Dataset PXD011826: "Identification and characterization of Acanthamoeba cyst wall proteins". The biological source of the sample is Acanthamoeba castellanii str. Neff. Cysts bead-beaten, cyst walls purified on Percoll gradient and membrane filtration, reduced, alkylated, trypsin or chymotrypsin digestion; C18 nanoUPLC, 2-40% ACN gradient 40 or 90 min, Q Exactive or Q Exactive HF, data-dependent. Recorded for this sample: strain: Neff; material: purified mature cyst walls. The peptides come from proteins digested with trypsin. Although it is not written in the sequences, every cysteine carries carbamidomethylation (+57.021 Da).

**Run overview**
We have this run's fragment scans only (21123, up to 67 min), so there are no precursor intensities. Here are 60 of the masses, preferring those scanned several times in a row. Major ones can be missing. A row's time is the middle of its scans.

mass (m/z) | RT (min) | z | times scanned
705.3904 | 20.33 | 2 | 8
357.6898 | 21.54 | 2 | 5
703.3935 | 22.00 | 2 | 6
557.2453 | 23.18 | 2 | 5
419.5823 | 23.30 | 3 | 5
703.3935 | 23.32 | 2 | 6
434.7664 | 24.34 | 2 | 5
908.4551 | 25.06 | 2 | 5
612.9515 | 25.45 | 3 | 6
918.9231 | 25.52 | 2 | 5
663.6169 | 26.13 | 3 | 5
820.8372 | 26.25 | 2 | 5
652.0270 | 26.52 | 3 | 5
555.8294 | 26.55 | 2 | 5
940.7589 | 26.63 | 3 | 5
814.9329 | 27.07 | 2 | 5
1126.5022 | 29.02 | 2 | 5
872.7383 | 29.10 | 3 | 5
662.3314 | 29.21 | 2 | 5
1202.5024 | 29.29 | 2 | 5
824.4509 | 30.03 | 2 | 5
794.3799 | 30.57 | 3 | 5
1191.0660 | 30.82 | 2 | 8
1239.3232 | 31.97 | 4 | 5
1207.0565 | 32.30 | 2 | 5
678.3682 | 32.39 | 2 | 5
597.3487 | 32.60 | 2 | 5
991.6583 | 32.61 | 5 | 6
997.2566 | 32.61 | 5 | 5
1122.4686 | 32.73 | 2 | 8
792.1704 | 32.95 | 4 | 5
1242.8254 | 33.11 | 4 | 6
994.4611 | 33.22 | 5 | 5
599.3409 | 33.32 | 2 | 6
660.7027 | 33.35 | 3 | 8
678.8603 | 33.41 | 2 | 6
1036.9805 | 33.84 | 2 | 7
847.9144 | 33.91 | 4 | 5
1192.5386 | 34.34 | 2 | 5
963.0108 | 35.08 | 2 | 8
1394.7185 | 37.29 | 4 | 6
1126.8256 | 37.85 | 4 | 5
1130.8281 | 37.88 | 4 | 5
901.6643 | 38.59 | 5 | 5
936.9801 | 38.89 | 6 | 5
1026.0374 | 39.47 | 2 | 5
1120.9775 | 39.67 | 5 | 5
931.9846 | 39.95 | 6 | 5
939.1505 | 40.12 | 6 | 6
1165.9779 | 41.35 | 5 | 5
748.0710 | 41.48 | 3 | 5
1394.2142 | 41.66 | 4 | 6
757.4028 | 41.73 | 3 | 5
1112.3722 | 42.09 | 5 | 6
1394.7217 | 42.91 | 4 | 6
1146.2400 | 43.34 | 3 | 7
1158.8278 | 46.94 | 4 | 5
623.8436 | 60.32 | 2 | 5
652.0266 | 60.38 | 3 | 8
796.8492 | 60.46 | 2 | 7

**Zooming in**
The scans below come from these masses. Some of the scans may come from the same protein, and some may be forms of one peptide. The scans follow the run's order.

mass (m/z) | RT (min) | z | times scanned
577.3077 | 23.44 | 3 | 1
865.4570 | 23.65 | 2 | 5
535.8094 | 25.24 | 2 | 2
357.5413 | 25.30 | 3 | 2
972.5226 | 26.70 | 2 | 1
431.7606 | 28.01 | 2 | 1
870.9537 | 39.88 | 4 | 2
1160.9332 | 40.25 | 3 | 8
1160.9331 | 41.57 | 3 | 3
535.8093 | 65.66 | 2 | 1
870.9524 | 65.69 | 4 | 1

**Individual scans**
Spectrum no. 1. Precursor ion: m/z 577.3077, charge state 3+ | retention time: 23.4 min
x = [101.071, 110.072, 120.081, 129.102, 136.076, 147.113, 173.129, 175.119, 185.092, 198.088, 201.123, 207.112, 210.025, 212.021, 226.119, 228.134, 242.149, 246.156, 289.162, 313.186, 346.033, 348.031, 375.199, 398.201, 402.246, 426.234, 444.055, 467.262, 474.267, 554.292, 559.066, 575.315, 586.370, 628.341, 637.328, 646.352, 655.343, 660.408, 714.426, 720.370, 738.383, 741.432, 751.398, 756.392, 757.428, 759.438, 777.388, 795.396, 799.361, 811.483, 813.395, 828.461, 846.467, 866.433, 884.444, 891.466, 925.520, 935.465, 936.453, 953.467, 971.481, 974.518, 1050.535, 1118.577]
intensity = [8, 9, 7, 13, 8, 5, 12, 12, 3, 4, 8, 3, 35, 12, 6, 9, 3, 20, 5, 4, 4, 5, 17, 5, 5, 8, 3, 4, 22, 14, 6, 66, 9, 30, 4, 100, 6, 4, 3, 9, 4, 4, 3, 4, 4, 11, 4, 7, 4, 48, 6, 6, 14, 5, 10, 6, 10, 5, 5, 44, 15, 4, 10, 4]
Matched peaks: 101.071 -> imm(Q), 175.119 -> y1, 185.092 -> b2, 246.156 -> y2, 375.199 -> y3, 426.234 -> b4, 467.262 -> int PQLQ, 474.267 -> y4, 554.292 -> b5, 637.328 -> b6-H2O, 655.343 -> b6, 738.383 -> b7-H2O, 756.392 -> b7, 795.396 -> b8-H2O, 828.461 -> y8-H2O, 846.467 -> y8, 866.433 -> b9-H2O, 884.444 -> b9, 974.518 -> y10
Sequence: SPQLQTTGATIASVEAR (99%)
From: Uncharacterized protein (ACA1_292810, L8HJK7)

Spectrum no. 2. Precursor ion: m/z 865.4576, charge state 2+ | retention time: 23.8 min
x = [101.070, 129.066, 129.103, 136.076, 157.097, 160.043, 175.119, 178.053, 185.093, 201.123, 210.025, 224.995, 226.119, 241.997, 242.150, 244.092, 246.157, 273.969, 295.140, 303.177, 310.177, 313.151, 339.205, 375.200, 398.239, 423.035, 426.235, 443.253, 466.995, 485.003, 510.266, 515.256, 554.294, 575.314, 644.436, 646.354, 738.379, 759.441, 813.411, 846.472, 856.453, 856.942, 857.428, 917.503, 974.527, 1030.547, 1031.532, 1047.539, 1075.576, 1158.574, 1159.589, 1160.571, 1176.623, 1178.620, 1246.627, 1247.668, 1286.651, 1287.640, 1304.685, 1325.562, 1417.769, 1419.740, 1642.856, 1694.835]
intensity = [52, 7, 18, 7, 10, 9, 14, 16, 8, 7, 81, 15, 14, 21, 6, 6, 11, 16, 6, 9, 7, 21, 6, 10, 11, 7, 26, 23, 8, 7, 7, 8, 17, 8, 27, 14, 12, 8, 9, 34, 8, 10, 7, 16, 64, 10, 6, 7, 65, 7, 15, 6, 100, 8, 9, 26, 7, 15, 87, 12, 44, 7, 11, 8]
Same neutral mass as scan 1, in a different charge state and at about the same time. Shared peaks include scan 1's b2, b4, b5, y1, y2, y3, y8 and y10.
Matched peaks: 101.070 -> imm(Q), 129.066 -> int GA, 157.097 -> a2, 175.119 -> y1, 185.093 -> b2, 226.119 -> int PQ, 242.150 -> int QL, 246.157 -> y2, 295.140 -> b3-H2O, 313.151 -> b3, 339.205 -> int PQL, 375.200 -> y3, 398.239 -> a4, 426.235 -> b4, 554.294 -> b5, 738.379 -> b7-H2O, 813.411 -> b8, 846.472 -> y8, 856.453 -> p-H2O^2+, 856.942 -> p-NH3^2+, 917.503 -> y9, 974.527 -> y10, 1075.576 -> y11, 1159.589 -> y12-NH3, 1176.623 -> y12, 1304.685 -> y13, 1417.769 -> y14
Sequence: SPQLQTTGATIASVEAR (99%)
From: Uncharacterized protein (ACA1_292810, L8HJK7)

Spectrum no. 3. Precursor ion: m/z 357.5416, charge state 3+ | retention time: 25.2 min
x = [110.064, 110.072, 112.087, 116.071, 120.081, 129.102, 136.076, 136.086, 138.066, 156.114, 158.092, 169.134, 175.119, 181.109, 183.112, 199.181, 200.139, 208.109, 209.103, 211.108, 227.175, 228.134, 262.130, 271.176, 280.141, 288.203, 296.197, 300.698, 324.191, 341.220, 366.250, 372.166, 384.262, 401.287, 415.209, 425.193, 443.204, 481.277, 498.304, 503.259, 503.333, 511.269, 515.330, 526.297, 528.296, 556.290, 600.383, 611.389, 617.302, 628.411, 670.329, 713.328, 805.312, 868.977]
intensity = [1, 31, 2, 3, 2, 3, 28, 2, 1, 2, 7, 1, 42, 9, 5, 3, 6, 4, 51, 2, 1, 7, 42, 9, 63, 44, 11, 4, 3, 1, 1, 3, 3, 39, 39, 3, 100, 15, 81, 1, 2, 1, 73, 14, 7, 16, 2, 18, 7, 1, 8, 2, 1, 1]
Matched peaks: 110.072 -> imm(H), 112.087 -> imm(R-NH3), 136.076 -> imm(Y), 158.092 -> y1-NH3, 175.119 -> y1, 181.109 -> a2, 199.181 -> int LL-CO, 200.139 -> int LN-CO, 209.103 -> b2, 227.175 -> int LL, 228.134 -> int LN, 262.130 -> b3-H2O, 271.176 -> y2-NH3, 280.141 -> b3, 288.203 -> y2, 341.220 -> int LNL, 384.262 -> y3-NH3, 401.287 -> y3, 415.209 -> a4, 425.193 -> b4-H2O, 443.204 -> b4, 498.304 -> y4-NH3, 515.330 -> y4, 528.296 -> a5, 556.290 -> b5, 611.389 -> y5-NH3, 628.411 -> y5, 670.329 -> b6
Sequence: HAAYLNLLR (99%)
From: Uncharacterized protein (ACA1_292810, L8HJK7)

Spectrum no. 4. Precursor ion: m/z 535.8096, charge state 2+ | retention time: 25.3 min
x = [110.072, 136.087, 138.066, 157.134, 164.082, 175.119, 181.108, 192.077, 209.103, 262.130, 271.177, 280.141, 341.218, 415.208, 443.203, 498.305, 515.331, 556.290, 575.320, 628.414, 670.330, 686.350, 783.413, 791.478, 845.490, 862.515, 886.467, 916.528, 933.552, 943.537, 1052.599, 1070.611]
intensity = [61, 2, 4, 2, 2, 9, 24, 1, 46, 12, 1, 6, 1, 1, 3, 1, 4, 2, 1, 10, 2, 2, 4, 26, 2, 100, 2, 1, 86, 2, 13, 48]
The same neutral mass as scan 3, at another charge and at about the same time. The peaks in common include that scan's b2, b3, b4, b5, b6, y1, y4 and y5.
Matched peaks: 110.072 -> imm(H), 175.119 -> y1, 181.108 -> a2, 209.103 -> b2, 262.130 -> b3-H2O, 271.177 -> y2-NH3, 280.141 -> b3, 341.218 -> int LNL, 415.208 -> a4, 443.203 -> b4, 498.305 -> y4-NH3, 515.331 -> y4, 556.290 -> b5, 628.414 -> y5, 670.330 -> b6, 783.413 -> b7, 791.478 -> y6, 845.490 -> y7-NH3, 862.515 -> y7, 916.528 -> y8-NH3, 933.552 -> y8, 1070.611 -> p
Sequence: HAAYLNLLR (99%)
From: Uncharacterized protein (ACA1_292810, L8HJK7)

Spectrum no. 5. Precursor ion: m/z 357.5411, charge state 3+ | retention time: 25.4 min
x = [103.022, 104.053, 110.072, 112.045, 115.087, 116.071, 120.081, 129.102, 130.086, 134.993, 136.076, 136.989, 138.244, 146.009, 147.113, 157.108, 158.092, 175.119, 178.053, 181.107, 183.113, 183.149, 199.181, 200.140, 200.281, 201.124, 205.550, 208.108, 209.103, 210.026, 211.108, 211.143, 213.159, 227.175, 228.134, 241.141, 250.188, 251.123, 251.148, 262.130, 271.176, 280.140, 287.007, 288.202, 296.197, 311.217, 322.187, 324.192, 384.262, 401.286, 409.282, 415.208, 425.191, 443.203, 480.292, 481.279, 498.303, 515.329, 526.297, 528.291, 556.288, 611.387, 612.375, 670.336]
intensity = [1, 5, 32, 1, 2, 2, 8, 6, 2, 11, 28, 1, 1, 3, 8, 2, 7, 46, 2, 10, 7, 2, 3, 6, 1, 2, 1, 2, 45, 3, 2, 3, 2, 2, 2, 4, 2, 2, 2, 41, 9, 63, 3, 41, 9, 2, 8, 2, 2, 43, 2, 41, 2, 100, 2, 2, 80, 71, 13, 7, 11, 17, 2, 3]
The same precursor as scan 3 and at about the same time. Shared peaks include that scan's b3, b4, b5, b6, y1, y2, y3 and y4.
Matched peaks: 110.072 -> imm(H), 136.076 -> imm(Y), 157.108 -> y1-H2O, 158.092 -> y1-NH3, 175.119 -> y1, 181.107 -> a2, 199.181 -> int LL-CO, 200.140 -> int LN-CO, 209.103 -> b2, 227.175 -> int LL, 228.134 -> int LN, 262.130 -> b3-H2O, 271.176 -> y2-NH3, 280.140 -> b3, 288.202 -> y2, 384.262 -> y3-NH3, 401.286 -> y3, 415.208 -> a4, 425.191 -> b4-H2O, 443.203 -> b4, 498.303 -> y4-NH3, 515.329 -> y4, 528.291 -> a5, 556.288 -> b5, 611.387 -> y5-NH3, 670.336 -> b6
Sequence: HAAYLNLLR (99%)
From: Uncharacterized protein (ACA1_292810, L8HJK7)

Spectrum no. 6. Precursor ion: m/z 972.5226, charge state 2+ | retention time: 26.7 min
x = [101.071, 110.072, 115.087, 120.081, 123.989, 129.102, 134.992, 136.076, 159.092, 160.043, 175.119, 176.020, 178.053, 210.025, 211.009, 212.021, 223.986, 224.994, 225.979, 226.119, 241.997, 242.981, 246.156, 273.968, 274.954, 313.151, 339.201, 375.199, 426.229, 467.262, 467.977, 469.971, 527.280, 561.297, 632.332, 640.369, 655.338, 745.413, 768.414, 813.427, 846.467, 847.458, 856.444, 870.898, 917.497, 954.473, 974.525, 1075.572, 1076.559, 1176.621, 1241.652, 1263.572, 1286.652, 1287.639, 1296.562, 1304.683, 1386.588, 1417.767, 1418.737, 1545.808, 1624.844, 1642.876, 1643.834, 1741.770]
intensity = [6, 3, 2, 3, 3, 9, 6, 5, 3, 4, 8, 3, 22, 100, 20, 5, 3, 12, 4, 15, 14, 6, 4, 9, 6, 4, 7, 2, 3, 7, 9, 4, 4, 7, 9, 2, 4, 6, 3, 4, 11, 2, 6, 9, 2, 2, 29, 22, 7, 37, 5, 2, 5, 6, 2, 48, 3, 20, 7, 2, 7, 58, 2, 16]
Compared with scan 1, this peptide measures about 214.13 Da heavier. The peaks in common include that scan's y1, y2, y3, y8 and y10. Moved by the same mass: that scan's b4 to 640.369 (b6 here), b5 to 768.414 (b7 here).
Matched peaks: 101.071 -> imm(Q), 175.119 -> y1, 226.119 -> int PQ, 246.156 -> y2, 313.151 -> int SPQ, 339.201 -> int PQL, 375.199 -> y3, 467.262 -> int PQLQ, 527.280 -> b5, 561.297 -> y5, 632.332 -> y6, 640.369 -> b6, 745.413 -> y7, 768.414 -> b7, 813.427 -> y16-NH3^2+, 846.467 -> y8, 856.444 -> y17-H2O^2+, 917.497 -> y9, 974.525 -> y10, 1075.572 -> y11, 1176.621 -> y12, 1286.652 -> y13-H2O, 1287.639 -> y13-NH3, 1304.683 -> y13, 1417.767 -> y14, 1545.808 -> y15, 1624.844 -> y16-H2O, 1642.876 -> y16
Sequence: LTSPQLQTTGATIASVEAR (99%)
From: Uncharacterized protein (ACA1_292810, L8HJK7)

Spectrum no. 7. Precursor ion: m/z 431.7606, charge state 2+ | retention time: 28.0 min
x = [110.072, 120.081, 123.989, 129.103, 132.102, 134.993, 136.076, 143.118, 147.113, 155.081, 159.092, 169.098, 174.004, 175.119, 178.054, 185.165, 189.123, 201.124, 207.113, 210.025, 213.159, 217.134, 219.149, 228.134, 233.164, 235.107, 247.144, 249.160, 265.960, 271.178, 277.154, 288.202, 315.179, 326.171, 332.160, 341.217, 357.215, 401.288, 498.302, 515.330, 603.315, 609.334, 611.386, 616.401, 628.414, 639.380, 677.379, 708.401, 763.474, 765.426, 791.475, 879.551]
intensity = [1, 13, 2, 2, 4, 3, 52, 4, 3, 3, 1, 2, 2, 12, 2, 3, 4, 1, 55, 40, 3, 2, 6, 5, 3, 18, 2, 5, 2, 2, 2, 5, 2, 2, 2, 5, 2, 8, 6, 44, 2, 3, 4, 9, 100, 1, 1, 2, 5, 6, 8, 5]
Against scan 5, the neutral mass is about 208.09 Da lighter. Shared peaks include scan 5's y1, y2, y3 and y4. Shifted by that mass: that scan's b4 to 235.107 (b2 here).
Matched peaks: 136.076 -> imm(Y), 175.119 -> y1, 207.113 -> a2, 228.134 -> int LN, 235.107 -> b2, 249.160 -> int YL-CO, 271.178 -> y2-NH3, 277.154 -> int YL, 288.202 -> y2, 341.217 -> int LNL, 401.288 -> y3, 498.302 -> y4-NH3, 515.330 -> y4, 611.386 -> y5-NH3, 628.414 -> y5, 791.475 -> y6
Sequence: AYLNLLR (99%)
From: Uncharacterized protein (ACA1_292810, L8HJK7)

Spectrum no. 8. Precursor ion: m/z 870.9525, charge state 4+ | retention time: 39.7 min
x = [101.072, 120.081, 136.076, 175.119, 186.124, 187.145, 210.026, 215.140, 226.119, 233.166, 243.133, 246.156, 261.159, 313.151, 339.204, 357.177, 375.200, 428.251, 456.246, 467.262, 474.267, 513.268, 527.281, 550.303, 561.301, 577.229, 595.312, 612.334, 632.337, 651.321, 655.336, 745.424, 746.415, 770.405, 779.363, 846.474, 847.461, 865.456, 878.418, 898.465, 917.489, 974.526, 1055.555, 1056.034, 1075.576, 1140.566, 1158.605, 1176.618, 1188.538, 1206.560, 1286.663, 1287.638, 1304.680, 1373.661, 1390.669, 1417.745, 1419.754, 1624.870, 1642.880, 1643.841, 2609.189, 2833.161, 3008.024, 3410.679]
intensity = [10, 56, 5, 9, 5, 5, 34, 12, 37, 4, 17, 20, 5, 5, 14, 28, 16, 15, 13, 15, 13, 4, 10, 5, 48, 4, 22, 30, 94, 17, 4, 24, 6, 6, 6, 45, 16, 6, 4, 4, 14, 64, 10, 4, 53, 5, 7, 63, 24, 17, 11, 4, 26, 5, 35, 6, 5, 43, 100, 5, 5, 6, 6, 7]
Compared with scan 6, the neutral mass is about 1536.75 Da heavier. The peaks in common include that scan's y6, y7, y8, y10, y11, y12, y13 and y16.
Matched peaks: 101.072 -> imm(Q), 120.081 -> imm(F), 136.076 -> imm(Y), 175.119 -> y1, 215.140 -> a2, 226.119 -> int PQ, 233.166 -> int FL-CO, 243.133 -> b2, 246.156 -> y2, 261.159 -> int FL, 313.151 -> int SPQ, 339.204 -> int PQL, 357.177 -> b3, 375.200 -> y3, 428.251 -> a4, 456.246 -> b4, 467.262 -> int PQLQ, 474.267 -> y4, 513.268 -> b5, 561.301 -> y5, 595.312 -> b6-NH3, 612.334 -> b6, 632.337 -> y6, 745.424 -> y7, 770.405 -> b8, 846.474 -> y8, 865.456 -> y17^2+, 974.526 -> y10, 1075.576 -> y11, 1158.605 -> y12-H2O, 1176.618 -> y12, 1188.538 -> b12-H2O, 1206.560 -> b12, 1286.663 -> y13-H2O, 1287.638 -> y13-NH3, 1304.680 -> y13, 1373.661 -> b14-NH3, 1390.669 -> b14, 1624.870 -> y16-H2O, 1642.880 -> y16
Sequence: LENVGVSAYDGTLAFLTSPQLQTTGATIASVEAR (99%)
From: Uncharacterized protein (ACA1_292810, L8HJK7)

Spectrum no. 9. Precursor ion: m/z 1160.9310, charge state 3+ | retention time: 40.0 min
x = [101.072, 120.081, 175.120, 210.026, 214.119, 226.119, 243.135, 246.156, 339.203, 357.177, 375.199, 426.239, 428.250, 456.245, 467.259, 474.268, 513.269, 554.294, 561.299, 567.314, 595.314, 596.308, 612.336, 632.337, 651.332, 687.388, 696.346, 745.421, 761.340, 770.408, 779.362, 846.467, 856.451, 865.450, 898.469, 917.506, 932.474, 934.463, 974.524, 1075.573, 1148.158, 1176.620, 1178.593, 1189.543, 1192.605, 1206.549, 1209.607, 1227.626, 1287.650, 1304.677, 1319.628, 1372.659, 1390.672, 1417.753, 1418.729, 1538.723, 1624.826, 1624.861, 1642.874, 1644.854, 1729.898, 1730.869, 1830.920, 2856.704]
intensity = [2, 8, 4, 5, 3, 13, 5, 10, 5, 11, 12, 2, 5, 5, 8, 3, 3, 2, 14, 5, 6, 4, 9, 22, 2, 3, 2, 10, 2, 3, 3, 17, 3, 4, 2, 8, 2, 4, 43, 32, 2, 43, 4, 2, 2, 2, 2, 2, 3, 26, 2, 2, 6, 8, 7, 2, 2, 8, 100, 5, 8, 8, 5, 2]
The same neutral mass as scan 8, at another charge and at about the same time. The peaks in common include scan 8's y7, y8, y10, y11, y12, y13, y16 and y17^2+.
Matched peaks: 101.072 -> imm(Q), 120.081 -> imm(F), 175.120 -> y1, 214.119 -> int NV, 226.119 -> int PQ, 243.135 -> b2, 246.156 -> y2, 339.203 -> int PQL, 357.177 -> b3, 375.199 -> y3, 428.250 -> a4, 456.245 -> b4, 467.259 -> int PQLQ, 474.268 -> y4, 513.269 -> b5, 561.299 -> y5, 595.314 -> b6-NH3, 612.336 -> b6, 632.337 -> y6, 745.421 -> y7, 770.408 -> b8, 846.467 -> y8, 856.451 -> y17-H2O^2+, 865.450 -> y17^2+, 917.506 -> y9, 974.524 -> y10, 1075.573 -> y11, 1176.620 -> y12, 1189.543 -> b12-NH3, 1206.549 -> b12, 1287.650 -> y13-NH3, 1304.677 -> y13, 1319.628 -> b13, 1372.659 -> b14-H2O, 1390.672 -> b14, 1417.753 -> y14, 1624.861 -> y16-H2O, 1642.874 -> y16, 1729.898 -> y17
Sequence: LENVGVSAYDGTLAFLTSPQLQTTGATIASVEAR (99%)
From: Uncharacterized protein (ACA1_292810, L8HJK7)

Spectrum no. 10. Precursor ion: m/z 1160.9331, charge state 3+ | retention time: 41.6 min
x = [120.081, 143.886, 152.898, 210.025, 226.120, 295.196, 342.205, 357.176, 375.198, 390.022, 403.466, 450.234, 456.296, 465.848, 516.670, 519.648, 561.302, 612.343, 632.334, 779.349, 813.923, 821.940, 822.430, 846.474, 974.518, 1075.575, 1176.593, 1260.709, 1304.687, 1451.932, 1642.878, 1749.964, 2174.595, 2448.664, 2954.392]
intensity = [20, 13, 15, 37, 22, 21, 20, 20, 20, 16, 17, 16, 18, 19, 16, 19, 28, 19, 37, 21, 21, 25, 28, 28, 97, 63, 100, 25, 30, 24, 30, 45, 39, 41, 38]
The same neutral mass as scan 8, in a different charge state, but 2 min later. Recurring here: that scan's y3, y5, y6, y8, y10, y11, y13 and y16.
Matched peaks: 120.081 -> imm(F), 357.176 -> b3, 375.198 -> y3, 561.302 -> y5, 612.343 -> b6, 632.334 -> y6, 821.940 -> y16^2+, 846.474 -> y8, 974.518 -> y10, 1075.575 -> y11, 1304.687 -> y13, 1642.878 -> y16
Sequence: LENVGVSAYDGTLAFLTSPQLQTTGATIASVEAR (90%)
From: Uncharacterized protein (ACA1_292810, L8HJK7)

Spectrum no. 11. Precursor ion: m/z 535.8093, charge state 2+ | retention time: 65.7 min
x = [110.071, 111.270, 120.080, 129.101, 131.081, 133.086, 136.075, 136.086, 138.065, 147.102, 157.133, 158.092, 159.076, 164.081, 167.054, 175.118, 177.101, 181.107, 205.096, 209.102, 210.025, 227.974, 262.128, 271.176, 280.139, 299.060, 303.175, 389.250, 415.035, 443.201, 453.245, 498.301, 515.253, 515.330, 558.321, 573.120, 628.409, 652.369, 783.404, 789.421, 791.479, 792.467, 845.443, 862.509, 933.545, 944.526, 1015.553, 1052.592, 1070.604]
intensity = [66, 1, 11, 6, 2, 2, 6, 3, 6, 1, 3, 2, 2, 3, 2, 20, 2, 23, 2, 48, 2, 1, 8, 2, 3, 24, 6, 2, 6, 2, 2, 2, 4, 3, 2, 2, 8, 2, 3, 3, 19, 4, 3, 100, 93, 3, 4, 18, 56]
The same precursor as scan 4, but 40 min later. Recurring here: that scan's b4, b7, y1, y4, y5, y6, y7 and y8.
Matched peaks: 110.071 -> imm(H), 136.075 -> imm(Y), 158.092 -> y1-NH3, 175.118 -> y1, 181.107 -> a2, 209.102 -> b2, 262.128 -> b3-H2O, 271.176 -> y2-NH3, 280.139 -> b3, 443.201 -> b4, 498.301 -> y4-NH3, 515.330 -> y4, 628.409 -> y5, 783.404 -> b7, 791.479 -> y6, 862.509 -> y7, 933.545 -> y8, 1070.604 -> p
Sequence: HAAYLNLLR (99%)
From: Uncharacterized protein (ACA1_292810, L8HJK7)

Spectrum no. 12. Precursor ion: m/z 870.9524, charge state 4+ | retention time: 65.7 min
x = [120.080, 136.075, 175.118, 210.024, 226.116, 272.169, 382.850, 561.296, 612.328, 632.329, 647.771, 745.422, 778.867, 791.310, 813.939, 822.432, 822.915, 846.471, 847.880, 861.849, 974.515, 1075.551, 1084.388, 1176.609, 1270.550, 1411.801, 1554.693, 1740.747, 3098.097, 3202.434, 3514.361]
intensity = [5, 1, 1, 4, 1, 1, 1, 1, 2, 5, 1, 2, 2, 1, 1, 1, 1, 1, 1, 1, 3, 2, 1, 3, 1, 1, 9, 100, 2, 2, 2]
Same precursor as scan 8, but 26 min later. Shared peaks include scan 8's b6, y1, y5, y6, y7, y8, y10 and y12.
Matched peaks: 120.080 -> imm(F), 136.075 -> imm(Y), 175.118 -> y1, 561.296 -> y5, 612.328 -> b6, 632.329 -> y6, 745.422 -> y7, 846.471 -> y8, 974.515 -> y10, 1075.551 -> y11, 1176.609 -> y12
Sequence: LENVGVSAYDGTLAFLTSPQLQTTGATIASVEAR (60%)
From: Uncharacterized protein (ACA1_292810, L8HJK7), if the peptide is right

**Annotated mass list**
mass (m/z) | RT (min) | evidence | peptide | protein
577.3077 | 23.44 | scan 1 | SPQLQTTGATIASVEAR | Uncharacterized protein (L8HJK7)
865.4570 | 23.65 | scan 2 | SPQLQTTGATIASVEAR | Uncharacterized protein (L8HJK7)
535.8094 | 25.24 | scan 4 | HAAYLNLLR | Uncharacterized protein (L8HJK7)
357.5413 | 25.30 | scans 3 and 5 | HAAYLNLLR | Uncharacterized protein (L8HJK7)
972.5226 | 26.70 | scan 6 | LTSPQLQTTGATIASVEAR | Uncharacterized protein (L8HJK7)
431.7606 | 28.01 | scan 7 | AYLNLLR | Uncharacterized protein (L8HJK7)
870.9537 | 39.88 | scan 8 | LENVGVSAYDGTLAFLTSPQLQTTGATIASVEAR | Uncharacterized protein (L8HJK7)
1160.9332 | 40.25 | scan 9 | LENVGVSAYDGTLAFLTSPQLQTTGATIASVEAR | Uncharacterized protein (L8HJK7)
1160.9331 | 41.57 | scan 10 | LENVGVSAYDGTLAFLTSPQLQTTGATIASVEAR | Uncharacterized protein (L8HJK7)
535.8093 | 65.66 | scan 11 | HAAYLNLLR | Uncharacterized protein (L8HJK7)
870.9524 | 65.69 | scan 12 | LENVGVSAYDGTLAFLTSPQLQTTGATIASVEAR (uncertain) | Uncharacterized protein (L8HJK7), if the peptide is right

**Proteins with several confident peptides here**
- Scans 1, 2, 3, 4, 5, 6, 7, 8, 9, 10 and 11: 5 peptides of Uncharacterized protein (ACA1_292810, L8HJK7). These scans cover residues 422-464 of its 519 residues. Scan 12 may belong here too.